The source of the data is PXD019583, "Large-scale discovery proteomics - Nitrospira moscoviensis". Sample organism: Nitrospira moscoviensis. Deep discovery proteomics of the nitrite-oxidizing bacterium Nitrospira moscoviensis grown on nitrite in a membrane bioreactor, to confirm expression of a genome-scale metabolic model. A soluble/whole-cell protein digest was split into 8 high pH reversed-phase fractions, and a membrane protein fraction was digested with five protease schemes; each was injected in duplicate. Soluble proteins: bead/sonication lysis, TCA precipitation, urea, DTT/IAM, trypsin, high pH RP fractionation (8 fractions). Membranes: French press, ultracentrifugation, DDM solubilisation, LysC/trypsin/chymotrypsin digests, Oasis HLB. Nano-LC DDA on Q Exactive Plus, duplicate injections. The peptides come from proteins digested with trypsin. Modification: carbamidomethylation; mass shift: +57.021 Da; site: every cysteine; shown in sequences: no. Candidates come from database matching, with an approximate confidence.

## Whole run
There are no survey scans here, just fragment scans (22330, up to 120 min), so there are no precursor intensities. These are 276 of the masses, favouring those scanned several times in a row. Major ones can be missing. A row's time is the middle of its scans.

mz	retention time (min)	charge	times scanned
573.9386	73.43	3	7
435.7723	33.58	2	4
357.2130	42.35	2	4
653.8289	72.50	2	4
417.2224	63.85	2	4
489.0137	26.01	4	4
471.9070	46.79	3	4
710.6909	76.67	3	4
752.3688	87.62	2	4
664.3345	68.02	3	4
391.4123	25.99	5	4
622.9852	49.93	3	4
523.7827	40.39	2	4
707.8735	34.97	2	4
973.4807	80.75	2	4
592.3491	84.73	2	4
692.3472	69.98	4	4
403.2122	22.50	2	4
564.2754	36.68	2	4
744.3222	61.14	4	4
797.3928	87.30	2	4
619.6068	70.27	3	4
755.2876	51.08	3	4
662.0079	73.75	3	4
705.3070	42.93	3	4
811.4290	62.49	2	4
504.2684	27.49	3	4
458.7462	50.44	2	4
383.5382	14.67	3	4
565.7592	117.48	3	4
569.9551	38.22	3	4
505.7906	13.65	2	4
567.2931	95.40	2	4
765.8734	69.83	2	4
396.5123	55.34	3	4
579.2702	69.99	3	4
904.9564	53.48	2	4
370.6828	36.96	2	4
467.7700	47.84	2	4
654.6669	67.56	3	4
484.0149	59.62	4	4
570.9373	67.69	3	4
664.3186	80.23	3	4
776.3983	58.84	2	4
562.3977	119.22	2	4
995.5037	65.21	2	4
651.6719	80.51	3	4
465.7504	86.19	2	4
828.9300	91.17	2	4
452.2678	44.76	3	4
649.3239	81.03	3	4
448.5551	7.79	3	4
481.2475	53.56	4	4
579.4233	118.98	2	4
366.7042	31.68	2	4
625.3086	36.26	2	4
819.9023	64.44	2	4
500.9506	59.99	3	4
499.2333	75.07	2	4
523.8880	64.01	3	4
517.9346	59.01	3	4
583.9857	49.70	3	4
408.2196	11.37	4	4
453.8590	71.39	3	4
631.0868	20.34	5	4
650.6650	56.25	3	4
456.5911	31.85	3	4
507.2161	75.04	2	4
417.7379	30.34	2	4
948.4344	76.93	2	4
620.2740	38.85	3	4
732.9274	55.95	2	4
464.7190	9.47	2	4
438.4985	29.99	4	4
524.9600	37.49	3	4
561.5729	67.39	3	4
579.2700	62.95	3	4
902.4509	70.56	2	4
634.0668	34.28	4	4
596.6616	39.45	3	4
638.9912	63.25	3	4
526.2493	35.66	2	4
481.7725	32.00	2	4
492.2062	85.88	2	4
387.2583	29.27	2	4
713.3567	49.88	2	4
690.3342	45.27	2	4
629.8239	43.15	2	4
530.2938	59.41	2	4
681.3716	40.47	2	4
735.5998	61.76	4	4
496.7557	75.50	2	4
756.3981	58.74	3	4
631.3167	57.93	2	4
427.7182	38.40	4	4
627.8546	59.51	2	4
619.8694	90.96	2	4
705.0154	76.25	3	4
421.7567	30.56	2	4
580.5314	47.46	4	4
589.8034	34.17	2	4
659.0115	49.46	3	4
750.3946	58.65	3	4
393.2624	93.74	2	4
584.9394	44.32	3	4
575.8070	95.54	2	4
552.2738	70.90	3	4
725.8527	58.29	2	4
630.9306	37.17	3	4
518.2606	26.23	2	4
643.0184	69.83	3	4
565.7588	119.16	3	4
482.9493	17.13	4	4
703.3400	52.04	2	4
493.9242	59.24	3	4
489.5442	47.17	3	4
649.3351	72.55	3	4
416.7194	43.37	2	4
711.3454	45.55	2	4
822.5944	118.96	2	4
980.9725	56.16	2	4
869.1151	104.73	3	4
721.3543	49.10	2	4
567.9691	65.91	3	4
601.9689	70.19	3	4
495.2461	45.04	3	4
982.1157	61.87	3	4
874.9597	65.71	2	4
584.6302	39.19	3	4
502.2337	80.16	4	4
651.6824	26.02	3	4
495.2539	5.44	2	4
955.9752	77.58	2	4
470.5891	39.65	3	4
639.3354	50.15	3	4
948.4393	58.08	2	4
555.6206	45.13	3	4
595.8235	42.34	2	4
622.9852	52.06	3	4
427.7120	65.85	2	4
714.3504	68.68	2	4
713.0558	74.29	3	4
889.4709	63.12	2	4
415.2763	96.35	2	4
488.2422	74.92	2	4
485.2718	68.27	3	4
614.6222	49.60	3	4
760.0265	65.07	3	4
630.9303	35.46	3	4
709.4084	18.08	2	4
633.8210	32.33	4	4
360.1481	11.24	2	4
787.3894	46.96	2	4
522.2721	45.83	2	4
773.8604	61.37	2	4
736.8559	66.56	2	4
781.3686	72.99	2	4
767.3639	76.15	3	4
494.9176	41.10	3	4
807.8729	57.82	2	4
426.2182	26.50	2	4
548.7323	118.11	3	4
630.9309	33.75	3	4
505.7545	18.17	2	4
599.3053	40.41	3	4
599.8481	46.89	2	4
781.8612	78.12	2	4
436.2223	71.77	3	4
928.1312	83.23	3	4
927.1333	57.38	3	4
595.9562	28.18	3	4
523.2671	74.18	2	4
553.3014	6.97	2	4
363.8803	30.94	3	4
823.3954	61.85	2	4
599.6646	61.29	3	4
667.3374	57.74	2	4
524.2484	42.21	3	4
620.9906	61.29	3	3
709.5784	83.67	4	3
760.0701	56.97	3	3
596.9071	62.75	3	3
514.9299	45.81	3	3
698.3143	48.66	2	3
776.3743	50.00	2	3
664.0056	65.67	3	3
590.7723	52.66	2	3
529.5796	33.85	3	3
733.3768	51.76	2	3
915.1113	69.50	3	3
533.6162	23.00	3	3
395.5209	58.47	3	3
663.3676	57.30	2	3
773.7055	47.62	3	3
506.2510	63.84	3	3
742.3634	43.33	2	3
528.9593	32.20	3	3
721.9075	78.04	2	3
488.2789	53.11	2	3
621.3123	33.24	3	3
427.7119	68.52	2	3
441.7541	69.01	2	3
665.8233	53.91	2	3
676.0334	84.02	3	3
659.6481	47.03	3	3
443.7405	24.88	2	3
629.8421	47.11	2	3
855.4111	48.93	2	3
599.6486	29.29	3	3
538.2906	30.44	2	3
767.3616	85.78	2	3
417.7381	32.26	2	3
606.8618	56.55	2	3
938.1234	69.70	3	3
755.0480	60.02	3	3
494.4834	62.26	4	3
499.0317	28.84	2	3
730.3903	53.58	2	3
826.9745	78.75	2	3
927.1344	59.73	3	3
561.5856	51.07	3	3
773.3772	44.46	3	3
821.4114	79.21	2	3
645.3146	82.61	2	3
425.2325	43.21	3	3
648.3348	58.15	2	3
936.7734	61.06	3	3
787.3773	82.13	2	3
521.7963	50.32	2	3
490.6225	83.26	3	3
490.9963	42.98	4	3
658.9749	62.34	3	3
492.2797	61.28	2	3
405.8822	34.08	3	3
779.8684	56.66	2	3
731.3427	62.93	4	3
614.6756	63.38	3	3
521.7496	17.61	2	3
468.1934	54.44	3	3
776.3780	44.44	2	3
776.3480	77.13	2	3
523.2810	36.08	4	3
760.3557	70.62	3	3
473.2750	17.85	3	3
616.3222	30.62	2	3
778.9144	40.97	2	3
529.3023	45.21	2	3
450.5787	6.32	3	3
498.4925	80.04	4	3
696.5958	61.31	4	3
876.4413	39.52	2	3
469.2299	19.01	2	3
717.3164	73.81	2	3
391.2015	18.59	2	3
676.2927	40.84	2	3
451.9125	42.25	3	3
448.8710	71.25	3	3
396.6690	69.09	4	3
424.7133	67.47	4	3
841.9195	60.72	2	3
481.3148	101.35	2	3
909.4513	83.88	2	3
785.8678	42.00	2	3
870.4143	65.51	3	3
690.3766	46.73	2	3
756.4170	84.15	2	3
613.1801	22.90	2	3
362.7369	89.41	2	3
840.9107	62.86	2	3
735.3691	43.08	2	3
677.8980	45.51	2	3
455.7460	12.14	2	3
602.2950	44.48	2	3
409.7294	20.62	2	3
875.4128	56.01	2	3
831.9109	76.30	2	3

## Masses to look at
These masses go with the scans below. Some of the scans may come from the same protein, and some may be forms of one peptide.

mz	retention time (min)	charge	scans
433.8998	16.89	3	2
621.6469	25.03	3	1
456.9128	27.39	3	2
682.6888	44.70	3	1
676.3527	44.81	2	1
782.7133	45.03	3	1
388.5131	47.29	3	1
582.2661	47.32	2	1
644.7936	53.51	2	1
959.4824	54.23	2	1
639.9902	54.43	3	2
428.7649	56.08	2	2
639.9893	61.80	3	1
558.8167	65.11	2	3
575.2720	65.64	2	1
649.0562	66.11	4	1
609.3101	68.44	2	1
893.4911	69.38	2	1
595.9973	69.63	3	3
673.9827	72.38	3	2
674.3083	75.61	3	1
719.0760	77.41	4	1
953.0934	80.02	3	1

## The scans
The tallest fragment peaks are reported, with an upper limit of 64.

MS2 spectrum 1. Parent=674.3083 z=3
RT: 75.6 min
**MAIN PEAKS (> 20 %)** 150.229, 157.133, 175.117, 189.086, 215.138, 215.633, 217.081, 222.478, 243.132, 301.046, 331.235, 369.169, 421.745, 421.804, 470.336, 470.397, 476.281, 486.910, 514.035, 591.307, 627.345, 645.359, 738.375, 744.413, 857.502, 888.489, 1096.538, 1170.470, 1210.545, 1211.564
Candidates, best first: {"SEMSTFKDEDIFN[+0.9840]TISR": "very likely"}
Protein: Putative dihem cytochrome c (NITMOv2_0741, A0A0K2G990)
Ions assigned: [(175.117, "y1+"), (189.086, "a2+"), (215.138, "internal-TI"), (217.081, "b2+"), (476.281, "y4+"), (591.307, "y5+"), (738.375, "y6+"), (1210.545, "y10+")]

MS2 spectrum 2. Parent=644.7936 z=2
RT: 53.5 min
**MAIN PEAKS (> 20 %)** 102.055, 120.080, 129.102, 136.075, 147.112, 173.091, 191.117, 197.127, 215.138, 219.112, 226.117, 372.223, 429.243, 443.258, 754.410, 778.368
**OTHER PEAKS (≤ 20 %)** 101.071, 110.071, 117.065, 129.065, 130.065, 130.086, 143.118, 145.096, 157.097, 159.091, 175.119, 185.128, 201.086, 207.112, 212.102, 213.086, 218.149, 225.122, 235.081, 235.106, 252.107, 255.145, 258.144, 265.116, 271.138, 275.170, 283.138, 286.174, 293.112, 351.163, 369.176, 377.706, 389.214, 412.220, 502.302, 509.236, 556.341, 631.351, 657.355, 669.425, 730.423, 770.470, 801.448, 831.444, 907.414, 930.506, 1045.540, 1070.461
Candidates, best first: {"FAYESFDPNAK": "near certain"}
Protein: Uncharacterized protein (NITMOv2_4282, A0A0K2GIG8)
Ions assigned: [(102.055, "immonium E"), (120.080, "immonium F"), (129.102, "y1-H2O+"), (130.086, "y1-NH3+"), (136.075, "immonium Y"), (147.112, "y1+"), (191.117, "a2+"), (218.149, "y2+"), (219.112, "b2+"), (283.138, "internal-PNA"), (412.220, "y4-NH3+"), (429.243, "y4+"), (778.368, "y7+"), (907.414, "y8+")]
Likely also present: EIGSMTILAPQK [z=2] - y2+ 275.170, y3+ 372.223, y4+ 443.258, y5+ 556.341, y6+ 669.425, y7+ 770.470

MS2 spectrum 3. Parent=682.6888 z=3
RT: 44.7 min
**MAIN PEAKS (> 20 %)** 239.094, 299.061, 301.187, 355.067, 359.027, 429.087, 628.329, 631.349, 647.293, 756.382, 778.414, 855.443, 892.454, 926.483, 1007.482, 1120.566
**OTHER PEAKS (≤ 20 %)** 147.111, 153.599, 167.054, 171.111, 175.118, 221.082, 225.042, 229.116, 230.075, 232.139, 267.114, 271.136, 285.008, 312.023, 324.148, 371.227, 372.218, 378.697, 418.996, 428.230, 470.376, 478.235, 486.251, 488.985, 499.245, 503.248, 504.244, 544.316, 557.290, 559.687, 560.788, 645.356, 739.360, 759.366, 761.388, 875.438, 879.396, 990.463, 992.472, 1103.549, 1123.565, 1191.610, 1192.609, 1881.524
Candidates, best first: {"KELDAAQVALN[+0.9840]NFSSRPGK": "very likely"}
Protein: Putative dihem cytochrome c (NITMOv2_0741, A0A0K2G990)
Ions assigned: [(147.111, "y1+"), (171.111, "internal-VA"), (229.116, "internal-LD"), (230.075, "internal-N[+0.9840]N"), (271.136, "internal-AAQ"), (301.187, "y3+"), (371.227, "b3+"), (378.697, "b7++"), (428.230, "b8++"), (478.235, "internal-FSSR"), (486.251, "b4+"), (504.244, "y9++"), (544.316, "y5+"), (557.290, "b5+"), (560.788, "y10++"), (628.329, "b6+"), (631.349, "y6+"), (739.360, "b7-NH3+"), (756.382, "b7+"), (761.388, "y7-NH3+"), (778.414, "y7+"), (855.443, "b8+"), (875.438, "y8-NH3+"), (892.454, "y8+"), (926.483, "b9+"), (990.463, "y9-NH3+"), (1007.482, "y9+"), (1103.549, "y10-NH3+"), (1120.566, "y10+"), (1191.610, "y11+"), (1192.609, "y11+ isotope")]

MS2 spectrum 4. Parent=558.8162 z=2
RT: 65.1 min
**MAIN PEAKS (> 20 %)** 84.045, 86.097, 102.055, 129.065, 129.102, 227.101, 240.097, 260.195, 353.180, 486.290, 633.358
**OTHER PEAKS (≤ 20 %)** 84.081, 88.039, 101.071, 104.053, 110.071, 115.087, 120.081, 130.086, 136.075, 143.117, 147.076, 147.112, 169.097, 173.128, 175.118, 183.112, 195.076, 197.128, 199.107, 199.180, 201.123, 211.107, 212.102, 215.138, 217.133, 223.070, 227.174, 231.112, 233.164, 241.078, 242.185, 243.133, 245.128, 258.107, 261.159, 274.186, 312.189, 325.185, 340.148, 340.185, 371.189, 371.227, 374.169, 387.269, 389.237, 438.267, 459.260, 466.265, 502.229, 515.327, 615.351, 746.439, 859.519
Candidates, best first: {"EQLIFPEIK": "near certain"}
Protein: Large ribosomal subunit protein uL5 (rplE, A0A0K2G9J7)
Ions assigned: [(84.045, "immonium E-H2O"), (84.081, "immonium K-NH3"), (86.097, "immonium L/I"), (101.071, "immonium Q"), (102.055, "a1+"), (120.081, "immonium F"), (129.102, "y1-H2O+"), (130.086, "y1-NH3+"), (147.112, "y1+"), (199.107, "internal-PE-CO"), (199.180, "internal-LI-CO"), (215.138, "internal-EI-CO"), (217.133, "internal-FP-CO"), (227.101, "internal-PE"), (227.174, "internal-LI"), (233.164, "internal-IF-CO"), (240.097, "b2-H2O+"), (241.078, "b2-NH3+"), (242.185, "y2-H2O+"), (243.133, "internal-EI"), (245.128, "internal-FP"), (258.107, "b2+"), (260.195, "y2+"), (261.159, "internal-IF"), (340.185, "internal-PEI"), (353.180, "b3-H2O+"), (371.189, "b3+"), (371.227, "y3-H2O+"), (374.169, "internal-FPE"), (389.237, "y3+"), (466.265, "b4-H2O+"), (486.290, "y4+"), (615.351, "y5-H2O+"), (633.358, "y5+"), (746.439, "y6+"), (859.519, "y7+")]

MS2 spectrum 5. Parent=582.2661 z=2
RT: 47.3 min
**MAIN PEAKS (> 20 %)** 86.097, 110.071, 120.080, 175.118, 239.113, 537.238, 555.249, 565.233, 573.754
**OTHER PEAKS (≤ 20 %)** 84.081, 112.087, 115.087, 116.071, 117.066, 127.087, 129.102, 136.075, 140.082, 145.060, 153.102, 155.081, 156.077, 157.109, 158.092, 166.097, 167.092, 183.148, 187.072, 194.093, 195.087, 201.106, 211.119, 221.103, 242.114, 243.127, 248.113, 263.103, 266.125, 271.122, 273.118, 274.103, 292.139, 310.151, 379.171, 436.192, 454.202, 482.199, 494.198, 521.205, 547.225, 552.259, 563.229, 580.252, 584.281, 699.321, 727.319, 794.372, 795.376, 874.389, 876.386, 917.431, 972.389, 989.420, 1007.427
Candidates, best first: {"RMYEFFDR": "near certain"}
Protein: Large ribosomal subunit protein uL5 (rplE, A0A0K2G9J7)
Ions assigned: [(112.087, "immonium R-NH3"), (120.080, "immonium F"), (136.075, "immonium Y"), (157.109, "y1-H2O+"), (158.092, "y1-NH3+"), (175.118, "y1+"), (271.122, "b2-NH3+"), (273.118, "y2-NH3+"), (552.259, "a4+"), (563.229, "b4-NH3+"), (573.754, "p-NH3++"), (580.252, "b4+"), (584.281, "y4+"), (727.319, "b5+"), (874.389, "b6+"), (876.386, "y6+"), (972.389, "b7-NH3+"), (989.420, "b7+"), (1007.427, "y7+")]

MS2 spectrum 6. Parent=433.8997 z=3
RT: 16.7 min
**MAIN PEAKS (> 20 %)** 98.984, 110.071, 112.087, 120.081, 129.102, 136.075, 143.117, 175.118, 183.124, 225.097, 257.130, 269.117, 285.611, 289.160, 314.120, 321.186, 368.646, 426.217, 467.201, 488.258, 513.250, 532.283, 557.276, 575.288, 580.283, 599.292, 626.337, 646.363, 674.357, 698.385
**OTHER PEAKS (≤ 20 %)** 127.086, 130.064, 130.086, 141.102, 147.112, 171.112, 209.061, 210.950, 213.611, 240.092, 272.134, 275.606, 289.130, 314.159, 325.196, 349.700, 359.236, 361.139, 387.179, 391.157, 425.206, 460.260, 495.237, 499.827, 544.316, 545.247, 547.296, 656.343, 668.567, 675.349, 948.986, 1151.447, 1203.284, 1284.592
Candidates, best first: {"RPAYSVLSHNR": "near certain"}
Protein: dTDP-4-dehydrorhamnose reductase (rfbD, A0A0K2GG00)
Ions assigned: [(110.071, "immonium H"), (112.087, "immonium R-NH3"), (136.075, "immonium Y"), (175.118, "y1+"), (213.611, "y3++"), (257.130, "y4++"), (272.134, "y2-NH3+"), (289.160, "y2+"), (325.196, "b3+"), (426.217, "y3+"), (460.260, "a4+"), (488.258, "b4+"), (495.237, "y4-H2O+"), (513.250, "y4+"), (547.296, "a5+"), (557.276, "b5-H2O+"), (575.288, "b5+"), (626.337, "y5+"), (646.363, "a6+"), (656.343, "b6-H2O+"), (674.357, "b6+")]

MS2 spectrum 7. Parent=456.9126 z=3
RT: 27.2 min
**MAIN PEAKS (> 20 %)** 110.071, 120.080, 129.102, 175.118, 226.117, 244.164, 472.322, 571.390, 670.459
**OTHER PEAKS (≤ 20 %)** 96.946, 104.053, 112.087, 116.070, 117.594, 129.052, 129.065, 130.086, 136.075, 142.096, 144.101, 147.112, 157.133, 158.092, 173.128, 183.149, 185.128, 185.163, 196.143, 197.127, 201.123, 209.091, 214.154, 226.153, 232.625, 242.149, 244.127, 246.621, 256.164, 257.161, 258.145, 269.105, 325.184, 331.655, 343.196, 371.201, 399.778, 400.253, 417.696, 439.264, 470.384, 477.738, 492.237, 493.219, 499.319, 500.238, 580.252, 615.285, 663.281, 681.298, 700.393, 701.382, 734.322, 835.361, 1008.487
Candidates, best first: {"QIMHSTATVGVPK": "very likely"}
Protein: Molybdopterin-synthase adenylyltransferase (moeB, A0A0K2GDY5)
Ions assigned: [(104.053, "immonium M"), (110.071, "immonium H"), (129.102, "y1-H2O+"), (130.086, "y1-NH3+"), (147.112, "y1+"), (214.154, "a2+"), (226.153, "y2-H2O+"), (242.149, "b2+"), (244.164, "y2+"), (246.621, "b4-H2O++"), (256.164, "internal-VGV"), (258.145, "internal-TVG"), (400.253, "y4+"), (492.237, "b4-H2O+"), (493.219, "b4-NH3+"), (499.319, "y5+"), (580.252, "b5-NH3+"), (681.298, "b6-NH3+"), (1008.487, "b10-H2O+")]
Likely also present: DKVVALIR [z=2] - y1+ 175.118, b2+ 244.127, b3+ 343.196, y4+ 472.322, y5+ 571.390, y6+ 670.459

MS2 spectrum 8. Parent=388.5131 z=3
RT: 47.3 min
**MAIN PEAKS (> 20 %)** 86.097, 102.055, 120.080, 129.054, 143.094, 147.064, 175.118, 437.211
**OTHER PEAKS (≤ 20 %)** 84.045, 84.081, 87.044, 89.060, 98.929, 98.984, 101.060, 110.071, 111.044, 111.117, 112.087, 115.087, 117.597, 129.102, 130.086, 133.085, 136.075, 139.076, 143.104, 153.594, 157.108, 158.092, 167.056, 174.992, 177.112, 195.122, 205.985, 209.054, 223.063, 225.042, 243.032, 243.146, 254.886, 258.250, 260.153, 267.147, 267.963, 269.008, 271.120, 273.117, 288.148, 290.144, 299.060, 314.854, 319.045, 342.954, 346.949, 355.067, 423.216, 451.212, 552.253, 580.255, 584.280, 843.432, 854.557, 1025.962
The same neutral mass as scan 5, in a different charge state and at about the same time. Recurring here: scan 5's b4+, y1+ and y4+.
Candidates, best first: {"RMYEFFDR": "near certain"}
Protein: Large ribosomal subunit protein uL5 (rplE, A0A0K2G9J7)
Ions assigned: [(84.045, "immonium E-H2O"), (102.055, "immonium E"), (112.087, "immonium R-NH3"), (120.080, "immonium F"), (136.075, "immonium Y"), (157.108, "y1-H2O+"), (158.092, "y1-NH3+"), (175.118, "y1+"), (260.153, "a2+"), (271.120, "b2-NH3+"), (273.117, "y2-NH3+"), (288.148, "b2+"), (290.144, "y2+"), (423.216, "a3+"), (437.211, "y3+"), (451.212, "b3+"), (580.255, "b4+"), (584.280, "y4+")]

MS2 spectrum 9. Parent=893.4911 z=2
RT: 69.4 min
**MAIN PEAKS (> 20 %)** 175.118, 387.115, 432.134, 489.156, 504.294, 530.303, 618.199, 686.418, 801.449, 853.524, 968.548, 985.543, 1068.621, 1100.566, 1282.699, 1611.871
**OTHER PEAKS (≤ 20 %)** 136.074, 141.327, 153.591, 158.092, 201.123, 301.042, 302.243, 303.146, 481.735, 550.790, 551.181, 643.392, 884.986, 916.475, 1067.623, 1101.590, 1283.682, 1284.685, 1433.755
Candidates, best first: {"IAYRPAVVDDLALVDR": "very likely"}
Protein: Plasmid stabilization system (NITMOv2_2318, A0A0K2GCQ8)
Ions assigned: [(136.074, "immonium Y"), (158.092, "y1-NH3+"), (175.118, "y1+"), (504.294, "b4+"), (550.790, "b10++"), (686.418, "y6+"), (801.449, "y7+"), (884.986, "p-NH3++"), (916.475, "y8+"), (985.543, "b9+"), (1100.566, "b10+"), (1282.699, "y12+"), (1284.685, "b12+"), (1611.871, "b15+")]

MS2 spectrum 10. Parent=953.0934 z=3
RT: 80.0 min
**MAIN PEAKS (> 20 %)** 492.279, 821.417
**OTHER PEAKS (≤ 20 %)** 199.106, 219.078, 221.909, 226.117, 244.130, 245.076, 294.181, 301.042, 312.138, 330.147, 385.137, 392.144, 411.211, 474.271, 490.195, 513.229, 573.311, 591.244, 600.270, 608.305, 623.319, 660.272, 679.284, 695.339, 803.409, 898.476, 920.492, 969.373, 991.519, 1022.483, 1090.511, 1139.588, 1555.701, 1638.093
Candidates, best first: {"DMKDTSPDGDKIGDDEFAVPTMPTFK": "very likely"}
Protein: Putative dihem cytochrome c (NITMOv2_0741, A0A0K2G990)
Ions assigned: [(199.106, "internal-PT"), (219.078, "a2+"), (244.130, "internal-KD"), (245.076, "internal-DE"), (294.181, "y2+"), (312.138, "internal-PTM-H2O"), (330.147, "internal-PTM"), (385.137, "internal-PDGD"), (392.144, "internal-DEF"), (411.211, "y7++"), (474.271, "y4-H2O+"), (490.195, "b4+"), (492.279, "y4+"), (513.229, "internal-PDGDK"), (591.244, "b5+"), (623.319, "y5+"), (660.272, "b6-H2O+"), (803.409, "y7-H2O+"), (821.417, "y7+"), (920.492, "y8+"), (991.519, "y9+"), (1090.511, "y20++")]

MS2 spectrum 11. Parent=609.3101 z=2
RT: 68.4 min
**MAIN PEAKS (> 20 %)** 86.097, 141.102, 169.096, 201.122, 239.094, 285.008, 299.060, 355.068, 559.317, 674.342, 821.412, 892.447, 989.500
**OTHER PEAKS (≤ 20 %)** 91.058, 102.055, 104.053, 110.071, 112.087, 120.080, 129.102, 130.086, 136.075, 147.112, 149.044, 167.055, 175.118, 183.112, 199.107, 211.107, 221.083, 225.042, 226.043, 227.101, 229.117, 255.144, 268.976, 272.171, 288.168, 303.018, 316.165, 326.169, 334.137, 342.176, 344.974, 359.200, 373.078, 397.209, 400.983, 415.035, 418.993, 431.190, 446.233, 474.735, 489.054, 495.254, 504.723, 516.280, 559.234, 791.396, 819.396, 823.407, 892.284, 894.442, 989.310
Candidates, best first: {"DLPAFDLSSPR": "near certain"}
Protein: dTDP-4-dehydrorhamnose reductase (rfbD, A0A0K2GG00)
Ions assigned: [(86.097, "immonium L/I"), (112.087, "immonium R-NH3"), (120.080, "immonium F"), (141.102, "internal-PA-CO"), (169.096, "internal-PA"), (175.118, "y1+"), (201.122, "a2+"), (211.107, "b2-H2O+"), (229.117, "b2+"), (255.144, "y2-NH3+"), (272.171, "y2+"), (316.165, "internal-PAF"), (326.169, "b3+"), (334.137, "internal-AFD"), (342.176, "y3-NH3+"), (359.200, "y3+"), (397.209, "b4+"), (431.190, "internal-PAFD"), (446.233, "y4+"), (495.254, "y9++"), (559.317, "y5+"), (674.342, "y6+"), (821.412, "y7+"), (892.447, "y8+"), (989.500, "y9+")]

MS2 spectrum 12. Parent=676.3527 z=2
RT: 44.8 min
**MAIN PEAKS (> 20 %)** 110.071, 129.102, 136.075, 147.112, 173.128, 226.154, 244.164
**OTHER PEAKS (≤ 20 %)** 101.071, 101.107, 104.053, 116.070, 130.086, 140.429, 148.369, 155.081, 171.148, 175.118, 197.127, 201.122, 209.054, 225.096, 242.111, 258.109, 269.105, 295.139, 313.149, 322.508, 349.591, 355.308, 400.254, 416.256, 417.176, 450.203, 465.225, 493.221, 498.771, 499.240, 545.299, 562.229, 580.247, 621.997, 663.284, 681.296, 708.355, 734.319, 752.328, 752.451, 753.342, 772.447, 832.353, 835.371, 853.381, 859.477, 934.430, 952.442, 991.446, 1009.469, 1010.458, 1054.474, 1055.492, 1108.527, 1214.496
Compared with scan 7, this peptide measures about 17.03 Da lighter. Recurring here: scan 7's y1+, y2+ and y4+.
Candidates, best first: {"[-17.0265]-QIMHSTATVGVPK": "near certain"}
Protein: Molybdopterin-synthase adenylyltransferase (moeB, A0A0K2GDY5)
Ions assigned: [(101.071, "immonium Q"), (101.107, "immonium K"), (104.053, "immonium M"), (110.071, "immonium H"), (129.102, "y1-H2O+"), (130.086, "y1-NH3+"), (147.112, "y1+"), (173.128, "internal-TV-CO"), (197.127, "a2+"), (201.122, "internal-TV"), (225.096, "internal-HS"), (226.154, "y2-H2O+"), (244.164, "y2+"), (269.105, "internal-MH"), (400.254, "y4+"), (465.225, "a4+"), (493.221, "b4+"), (498.771, "y10++"), (562.229, "b5-H2O+"), (580.247, "b5+"), (663.284, "b6-H2O+"), (681.296, "b6+"), (734.319, "b7-H2O+"), (752.328, "b7+"), (772.447, "y8+"), (835.371, "b8-H2O+"), (853.381, "b8+"), (859.477, "y9+"), (934.430, "b9-H2O+"), (952.442, "b9+"), (991.446, "b10-H2O+"), (1009.469, "b10+"), (1108.527, "b11+")]

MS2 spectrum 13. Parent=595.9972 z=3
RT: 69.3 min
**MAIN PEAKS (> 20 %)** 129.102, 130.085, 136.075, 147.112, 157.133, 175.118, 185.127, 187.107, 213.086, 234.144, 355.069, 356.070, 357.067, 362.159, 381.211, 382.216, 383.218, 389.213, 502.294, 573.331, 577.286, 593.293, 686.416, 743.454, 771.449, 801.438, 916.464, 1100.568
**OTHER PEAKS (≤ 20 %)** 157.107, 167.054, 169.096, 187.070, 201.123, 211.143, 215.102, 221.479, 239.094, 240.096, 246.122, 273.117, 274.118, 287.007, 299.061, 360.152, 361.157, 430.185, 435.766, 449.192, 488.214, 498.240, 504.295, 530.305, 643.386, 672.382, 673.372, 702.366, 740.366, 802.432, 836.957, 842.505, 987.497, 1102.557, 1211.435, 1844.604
The same neutral mass as scan 9, at another charge and at about the same time. Recurring here: that scan's b4+, b10+, y1+, y6+, y7+ and y8+.
Candidates, best first: {"IAYRPAVVDDLALVDR": "near certain"}
Protein: Plasmid stabilization system (NITMOv2_2318, A0A0K2GCQ8)
Ions assigned: [(136.075, "immonium Y"), (157.107, "y1-H2O+"), (157.133, "a2+"), (175.118, "y1+"), (185.127, "b2+"), (273.117, "y2-NH3+"), (389.213, "y3+"), (435.766, "b8++"), (502.294, "y4+"), (504.295, "b4+"), (573.331, "y5+"), (672.382, "b6+"), (686.416, "y6+"), (743.454, "a7+"), (771.449, "b7+"), (801.438, "y7+"), (836.957, "y15++"), (916.464, "y8+"), (1100.568, "b10+")]

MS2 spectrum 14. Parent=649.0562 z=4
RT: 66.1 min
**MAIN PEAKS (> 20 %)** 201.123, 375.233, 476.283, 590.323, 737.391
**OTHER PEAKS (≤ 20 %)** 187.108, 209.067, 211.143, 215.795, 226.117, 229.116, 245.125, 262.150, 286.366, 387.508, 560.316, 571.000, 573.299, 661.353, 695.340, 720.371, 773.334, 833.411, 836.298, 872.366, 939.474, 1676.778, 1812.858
Candidates, best first: {"DLSNKSEM[+15.9949]STFKDEDIFNTISR": "very likely"}
Protein: Putative dihem cytochrome c (NITMOv2_0741, A0A0K2G990)
Ions assigned: [(201.123, "a2+"), (229.116, "b2+"), (245.125, "y2-NH3+"), (262.150, "y2+"), (375.233, "y3+"), (476.283, "y4+"), (573.299, "y5-NH3+"), (590.323, "y5+"), (720.371, "y6-NH3+"), (737.391, "y6+"), (872.366, "b15++")]

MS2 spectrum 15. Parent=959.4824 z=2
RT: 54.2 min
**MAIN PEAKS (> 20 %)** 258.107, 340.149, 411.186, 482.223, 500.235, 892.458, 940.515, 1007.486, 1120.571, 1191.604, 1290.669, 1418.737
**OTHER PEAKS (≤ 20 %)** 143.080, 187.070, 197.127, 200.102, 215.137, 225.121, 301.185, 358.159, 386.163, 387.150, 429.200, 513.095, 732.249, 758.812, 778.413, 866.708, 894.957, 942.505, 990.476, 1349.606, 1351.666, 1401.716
Relative to scan 3, this peptide measures about 128.09 Da lighter. Shared peaks include scan 3's y3+, y7+, y8+, y9+, y10+ and y11+. Shifted by that mass: that scan's b4+ to 358.159 (b3+ here), b5+ to 429.200 (b4+ here), b6+ to 500.235 (b5+ here).
Candidates, best first: {"ELDAAQVALN[+0.9840]NFSSRPGK": "near certain"}
Protein: Putative dihem cytochrome c (NITMOv2_0741, A0A0K2G990)
Ions assigned: [(143.080, "internal-AA"), (187.070, "internal-DA"), (200.102, "internal-AQ"), (215.137, "a2+"), (225.121, "b2-H2O+"), (258.107, "internal-DAA"), (301.185, "y3+"), (340.149, "b3-H2O+"), (358.159, "b3+"), (386.163, "internal-DAAQ"), (411.186, "b4-H2O+"), (429.200, "b4+"), (482.223, "b5-H2O+"), (500.235, "b5+"), (778.413, "y7+"), (892.458, "y8+"), (894.957, "y17++"), (990.476, "y9-NH3+"), (1007.486, "y9+"), (1120.571, "y10+"), (1191.604, "y11+"), (1290.669, "y12+"), (1401.716, "y13-NH3+"), (1418.737, "y13+")]

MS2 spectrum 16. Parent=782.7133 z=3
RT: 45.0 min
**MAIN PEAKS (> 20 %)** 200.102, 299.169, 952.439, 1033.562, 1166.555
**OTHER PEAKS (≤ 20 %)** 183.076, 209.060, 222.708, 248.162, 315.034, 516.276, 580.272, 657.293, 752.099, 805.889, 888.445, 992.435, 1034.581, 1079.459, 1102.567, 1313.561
Candidates, best first: {"RTPYEETDSPHPLNQYGLTK": "toss-up"}
Protein: dTDP-4-dehydrorhamnose reductase (rfbD, A0A0K2GG00), if the peptide is right
Ions assigned: [(248.162, "y2+"), (657.293, "b11++"), (992.435, "b8+"), (1033.562, "y9+"), (1079.459, "b9+"), (1313.561, "b11+")]

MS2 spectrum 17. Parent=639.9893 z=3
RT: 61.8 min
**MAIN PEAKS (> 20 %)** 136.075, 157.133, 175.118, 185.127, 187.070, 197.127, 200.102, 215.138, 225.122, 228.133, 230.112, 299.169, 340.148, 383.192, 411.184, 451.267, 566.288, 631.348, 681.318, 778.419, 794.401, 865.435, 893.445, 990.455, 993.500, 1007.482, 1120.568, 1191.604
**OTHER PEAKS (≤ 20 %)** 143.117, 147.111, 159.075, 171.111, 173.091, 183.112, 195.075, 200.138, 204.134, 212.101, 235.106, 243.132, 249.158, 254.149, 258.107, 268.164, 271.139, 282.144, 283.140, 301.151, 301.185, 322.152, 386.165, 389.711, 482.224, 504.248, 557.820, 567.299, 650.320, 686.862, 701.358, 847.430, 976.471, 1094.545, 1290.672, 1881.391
The same neutral mass as scan 15, in a different charge state, but 8 min later. A modification may sit on another residue here, which would move the fragments between the two sites. Recurring here: scan 15's y3+, y7+, y9+, y10+, y11+ and y12+.
Candidates, best first: {"ELDAAQVALNN[+0.9840]FSSRPGK": "near certain"}
Protein: Putative dihem cytochrome c (NITMOv2_0741, A0A0K2G990)
Ions assigned: [(143.117, "internal-VA-CO"), (147.111, "y1+"), (157.133, "internal-AL-CO"), (159.075, "internal-DA-CO"), (171.111, "internal-VA"), (185.127, "internal-AL"), (187.070, "internal-DA"), (200.102, "internal-AQ"), (200.138, "internal-QV-CO"), (204.134, "y2+"), (215.138, "a2+"), (225.122, "b2-H2O+"), (228.133, "internal-QV"), (235.106, "internal-FS"), (243.132, "b2+"), (258.107, "internal-DAA"), (271.139, "internal-AAQ"), (299.169, "internal-AQV"), (301.185, "y3+"), (340.148, "b3-H2O+"), (386.165, "internal-DAAQ"), (389.711, "y7++"), (411.184, "b4-H2O+"), (482.224, "b5-H2O+"), (504.248, "y9++"), (631.348, "y6+"), (701.358, "y13-NH3++"), (778.419, "y7+"), (893.445, "y8+"), (990.455, "y9-NH3+"), (1007.482, "y9+"), (1120.568, "y10+"), (1191.604, "y11+"), (1290.672, "y12+")]

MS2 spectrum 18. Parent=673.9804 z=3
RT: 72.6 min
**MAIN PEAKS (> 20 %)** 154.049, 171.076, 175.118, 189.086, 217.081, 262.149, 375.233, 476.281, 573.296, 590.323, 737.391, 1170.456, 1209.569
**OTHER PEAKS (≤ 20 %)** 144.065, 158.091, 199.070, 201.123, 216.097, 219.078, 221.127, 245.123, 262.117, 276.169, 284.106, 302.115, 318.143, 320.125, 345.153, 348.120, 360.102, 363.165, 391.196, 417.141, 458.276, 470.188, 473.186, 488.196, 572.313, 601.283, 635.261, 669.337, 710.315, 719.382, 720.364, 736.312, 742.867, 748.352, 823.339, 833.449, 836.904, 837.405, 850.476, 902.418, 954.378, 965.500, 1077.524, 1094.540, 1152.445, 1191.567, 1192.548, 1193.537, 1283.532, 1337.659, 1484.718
Compared with scan 1, this peptide measures about 0.98 Da lighter. Recurring here: scan 1's b2+, y1+ and y4+. Shifted by that mass: that scan's y5+ to 590.323, y6+ to 737.391, y10+ to 1209.569.
Candidates, best first: {"SEMSTFKDEDIFNTISR": "near certain"}
Protein: Putative dihem cytochrome c (NITMOv2_0741, A0A0K2G990)
Ions assigned: [(158.091, "y1-NH3+"), (175.118, "y1+"), (189.086, "a2+"), (199.070, "b2-H2O+"), (201.123, "internal-IS"), (216.097, "internal-NT"), (217.081, "b2+"), (219.078, "internal-MS"), (245.123, "y2-NH3+"), (262.117, "internal-FN"), (262.149, "y2+"), (276.169, "internal-FK"), (320.125, "a3+"), (345.153, "internal-FNT-H2O"), (348.120, "b3+"), (360.102, "internal-DED"), (363.165, "internal-FNT"), (375.233, "y3+"), (391.196, "internal-FKD"), (417.141, "b4-H2O+"), (473.186, "internal-DEDI"), (476.281, "y4+"), (488.196, "internal-KDED"), (572.313, "y5-H2O+"), (573.296, "y5-NH3+"), (590.323, "y5+"), (669.337, "y11++"), (719.382, "y6-H2O+"), (720.364, "y6-NH3+"), (737.391, "y6+"), (742.867, "y12++"), (833.449, "y7-NH3+"), (836.904, "y14++"), (837.405, "y14++ isotope"), (850.476, "y7+"), (965.500, "y8+"), (1077.524, "y9-NH3+"), (1094.540, "y9+"), (1152.445, "b10-H2O+"), (1170.456, "b10+"), (1191.567, "y10-H2O+"), (1192.548, "y10-NH3+"), (1209.569, "y10+"), (1283.532, "b11+"), (1337.659, "y11+"), (1484.718, "y12+")]

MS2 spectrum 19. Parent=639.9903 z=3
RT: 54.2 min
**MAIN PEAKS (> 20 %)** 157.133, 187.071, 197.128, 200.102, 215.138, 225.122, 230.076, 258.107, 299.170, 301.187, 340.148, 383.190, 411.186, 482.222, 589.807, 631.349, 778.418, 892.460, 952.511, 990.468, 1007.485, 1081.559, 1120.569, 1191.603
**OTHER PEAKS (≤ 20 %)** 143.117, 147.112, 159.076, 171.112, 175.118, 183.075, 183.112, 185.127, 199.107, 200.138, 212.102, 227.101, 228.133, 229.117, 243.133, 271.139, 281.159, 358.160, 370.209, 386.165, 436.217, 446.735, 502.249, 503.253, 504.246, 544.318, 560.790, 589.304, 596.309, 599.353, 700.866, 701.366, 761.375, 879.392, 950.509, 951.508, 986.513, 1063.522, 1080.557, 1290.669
The same neutral mass as scan 15, in a different charge state and at about the same time. The peaks in common include scan 15's b3+, y3+, y7+, y8+, y9+, y10+, y11+ and y12+.
Candidates, best first: {"ELDAAQVALN[+0.9840]NFSSRPGK": "near certain"}
Protein: Putative dihem cytochrome c (NITMOv2_0741, A0A0K2G990)
Ions assigned: [(143.117, "internal-VA-CO"), (147.112, "y1+"), (157.133, "internal-AL-CO"), (159.076, "internal-DA-CO"), (171.112, "internal-VA"), (185.127, "internal-AL"), (187.071, "internal-DA"), (200.102, "internal-AQ"), (200.138, "internal-QV-CO"), (215.138, "a2+"), (225.122, "b2-H2O+"), (228.133, "internal-QV"), (229.117, "internal-LD"), (230.076, "internal-N[+0.9840]N"), (243.133, "b2+"), (258.107, "internal-DAA"), (271.139, "internal-AAQ"), (299.170, "internal-AQV"), (301.187, "y3+"), (340.148, "b3-H2O+"), (358.160, "b3+"), (370.209, "internal-AAQV"), (386.165, "internal-DAAQ"), (411.186, "b4-H2O+"), (446.735, "y8++"), (482.222, "b5-H2O+"), (504.246, "y9++"), (544.318, "y5+"), (560.790, "y10++"), (596.309, "y11++"), (631.349, "y6+"), (700.866, "y13-H2O++"), (701.366, "y13-H2O++ isotope"), (778.418, "y7+"), (892.460, "y8+"), (990.468, "y9-NH3+"), (1007.485, "y9+"), (1120.569, "y10+"), (1191.603, "y11+"), (1290.669, "y12+")]

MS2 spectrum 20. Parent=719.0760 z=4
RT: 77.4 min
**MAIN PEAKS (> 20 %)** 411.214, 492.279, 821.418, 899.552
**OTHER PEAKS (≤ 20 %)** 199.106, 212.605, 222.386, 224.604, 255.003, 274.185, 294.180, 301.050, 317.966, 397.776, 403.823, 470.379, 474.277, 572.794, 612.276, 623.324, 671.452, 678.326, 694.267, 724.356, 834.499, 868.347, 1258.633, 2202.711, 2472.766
Compared with scan 10, this peptide measures about 16.02 Da heavier. Shared peaks include that scan's y2+, y4+, y5+, y7+ and y7++.
Candidates, best first: {"DM[+15.9949]KDTSPDGDKIGDDEFAVPTMPTFK": "very likely"}
Protein: Putative dihem cytochrome c (NITMOv2_0741, A0A0K2G990)
Ions assigned: [(199.106, "internal-PT"), (294.180, "y2+"), (411.214, "y7++"), (492.279, "y4+"), (623.324, "y5+"), (694.267, "b6+"), (821.418, "y7+"), (868.347, "b16++")]

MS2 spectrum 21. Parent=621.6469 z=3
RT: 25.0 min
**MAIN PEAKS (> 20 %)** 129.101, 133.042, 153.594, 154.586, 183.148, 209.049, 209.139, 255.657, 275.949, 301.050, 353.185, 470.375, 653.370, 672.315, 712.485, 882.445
Candidates, best first: {"VGRPKDPACPLCGPNPK": "toss-up"}
Protein: Molybdopterin-synthase adenylyltransferase (moeB, A0A0K2GDY5), if the peptide is right
Ions assigned: [(129.101, "a2+"), (133.042, "immonium C(cam)"), (653.370, "b6+"), (672.315, "y6+"), (882.445, "y8+")]

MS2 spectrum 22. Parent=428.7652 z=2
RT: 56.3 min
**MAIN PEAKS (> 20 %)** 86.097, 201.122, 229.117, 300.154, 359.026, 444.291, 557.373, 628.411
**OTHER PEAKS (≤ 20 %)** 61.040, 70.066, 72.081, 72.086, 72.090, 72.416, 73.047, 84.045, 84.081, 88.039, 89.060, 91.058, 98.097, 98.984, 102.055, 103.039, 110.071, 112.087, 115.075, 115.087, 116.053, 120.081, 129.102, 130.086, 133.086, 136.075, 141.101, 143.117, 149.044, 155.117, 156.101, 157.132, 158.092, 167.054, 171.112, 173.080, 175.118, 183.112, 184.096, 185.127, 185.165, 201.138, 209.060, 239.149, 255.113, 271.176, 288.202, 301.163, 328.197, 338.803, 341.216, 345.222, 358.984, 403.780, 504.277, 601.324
Candidates, best first: {"DLALVGIR": "near certain"}
Protein: Bifunctional protein PyrR (pyrR, A0A0K2GFJ4)
Ions assigned: [(72.081, "immonium V"), (86.097, "immonium L/I"), (88.039, "a1+"), (112.087, "immonium R-NH3"), (143.117, "internal-GI-CO"), (157.132, "internal-LA-CO"), (158.092, "y1-NH3+"), (171.112, "internal-GI"), (175.118, "y1+"), (185.127, "internal-LA"), (201.122, "a2+"), (229.117, "b2+"), (271.176, "y2-NH3+"), (288.202, "y2+"), (300.154, "b3+"), (328.197, "y3-NH3+"), (341.216, "internal-ALVG"), (345.222, "y3+"), (444.291, "y4+"), (557.373, "y5+"), (628.411, "y6+")]

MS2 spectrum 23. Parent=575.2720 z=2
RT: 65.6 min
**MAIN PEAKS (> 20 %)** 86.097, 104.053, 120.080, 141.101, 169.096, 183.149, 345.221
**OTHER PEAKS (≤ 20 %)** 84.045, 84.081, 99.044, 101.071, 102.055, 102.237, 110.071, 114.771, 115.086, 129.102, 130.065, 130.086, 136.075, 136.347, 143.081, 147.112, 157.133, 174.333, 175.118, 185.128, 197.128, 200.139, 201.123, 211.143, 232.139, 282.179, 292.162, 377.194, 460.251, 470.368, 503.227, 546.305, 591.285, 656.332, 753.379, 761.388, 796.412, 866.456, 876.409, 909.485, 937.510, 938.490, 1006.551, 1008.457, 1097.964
Candidates, best first: {"AAMDGLMDLGR": "near certain"}
Protein: Bifunctional protein PyrR (pyrR, A0A0K2GFJ4)
Ions assigned: [(86.097, "immonium L/I"), (104.053, "immonium M"), (115.086, "a2+"), (143.081, "b2+"), (175.118, "y1+"), (232.139, "y2+"), (345.221, "y3+"), (460.251, "y4+"), (591.285, "y5+"), (761.388, "y7+"), (876.409, "y8+")]

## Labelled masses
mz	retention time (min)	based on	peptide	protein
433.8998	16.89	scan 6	RPAYSVLSHNR	rfbD
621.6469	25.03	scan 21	VGRPKDPACPLCGPNPK (uncertain)	moeB, if the peptide is right
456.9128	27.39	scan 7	QIMHSTATVGVPK	moeB
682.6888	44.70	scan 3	KELDAAQVALN[+0.9840]NFSSRPGK	Putative dihem cytochrome c (A0A0K2G990)
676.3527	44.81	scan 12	[-17.0265]-QIMHSTATVGVPK	moeB
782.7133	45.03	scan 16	RTPYEETDSPHPLNQYGLTK (uncertain)	rfbD, if the peptide is right
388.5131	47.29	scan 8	RMYEFFDR	rplE
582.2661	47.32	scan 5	RMYEFFDR	rplE
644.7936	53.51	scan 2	FAYESFDPNAK	Uncharacterized protein (A0A0K2GIG8)
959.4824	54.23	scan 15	ELDAAQVALN[+0.9840]NFSSRPGK	Putative dihem cytochrome c (A0A0K2G990)
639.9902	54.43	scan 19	ELDAAQVALN[+0.9840]NFSSRPGK	Putative dihem cytochrome c (A0A0K2G990)
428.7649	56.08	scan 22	DLALVGIR	pyrR
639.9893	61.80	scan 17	ELDAAQVALNN[+0.9840]FSSRPGK	Putative dihem cytochrome c (A0A0K2G990)
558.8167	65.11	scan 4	EQLIFPEIK	rplE
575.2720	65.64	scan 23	AAMDGLMDLGR	pyrR
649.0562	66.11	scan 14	DLSNKSEM[+15.9949]STFKDEDIFNTISR	Putative dihem cytochrome c (A0A0K2G990)
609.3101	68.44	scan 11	DLPAFDLSSPR	rfbD
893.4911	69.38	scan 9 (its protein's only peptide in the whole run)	IAYRPAVVDDLALVDR	Plasmid stabilization system (A0A0K2GCQ8) (rests on one peptide)
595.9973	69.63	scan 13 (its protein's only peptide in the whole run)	IAYRPAVVDDLALVDR	Plasmid stabilization system (A0A0K2GCQ8) (rests on one peptide)
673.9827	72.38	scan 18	SEMSTFKDEDIFNTISR	Putative dihem cytochrome c (A0A0K2G990)
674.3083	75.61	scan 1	SEMSTFKDEDIFN[+0.9840]TISR	Putative dihem cytochrome c (A0A0K2G990)
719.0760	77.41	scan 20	DM[+15.9949]KDTSPDGDKIGDDEFAVPTMPTFK	Putative dihem cytochrome c (A0A0K2G990)
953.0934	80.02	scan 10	DMKDTSPDGDKIGDDEFAVPTMPTFK	Putative dihem cytochrome c (A0A0K2G990)

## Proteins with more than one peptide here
- Scans 1, 3, 10, 14, 15, 17, 18, 19 and 20: 5 peptides of Putative dihem cytochrome c (NITMOv2_0741, A0A0K2G990). These scans cover residues 68-115 and 202-220 of its 333 residues.
- Scans 4, 5 and 8: 2 peptides of Large ribosomal subunit protein uL5 (rplE, A0A0K2G9J7). These scans cover residues 131-138 and 170-178 of its 215 residues.
- Scans 6 and 11: 2 peptides of dTDP-4-dehydrorhamnose reductase (rfbD, A0A0K2GG00). These scans cover residues 29-39 and 243-253 of its 283 residues. Scan 16 may belong here too.
- Scans 22 and 23: 2 peptides of Bifunctional protein PyrR (pyrR, A0A0K2GFJ4). These scans cover residues 41-48 and 122-132 of its 186 residues.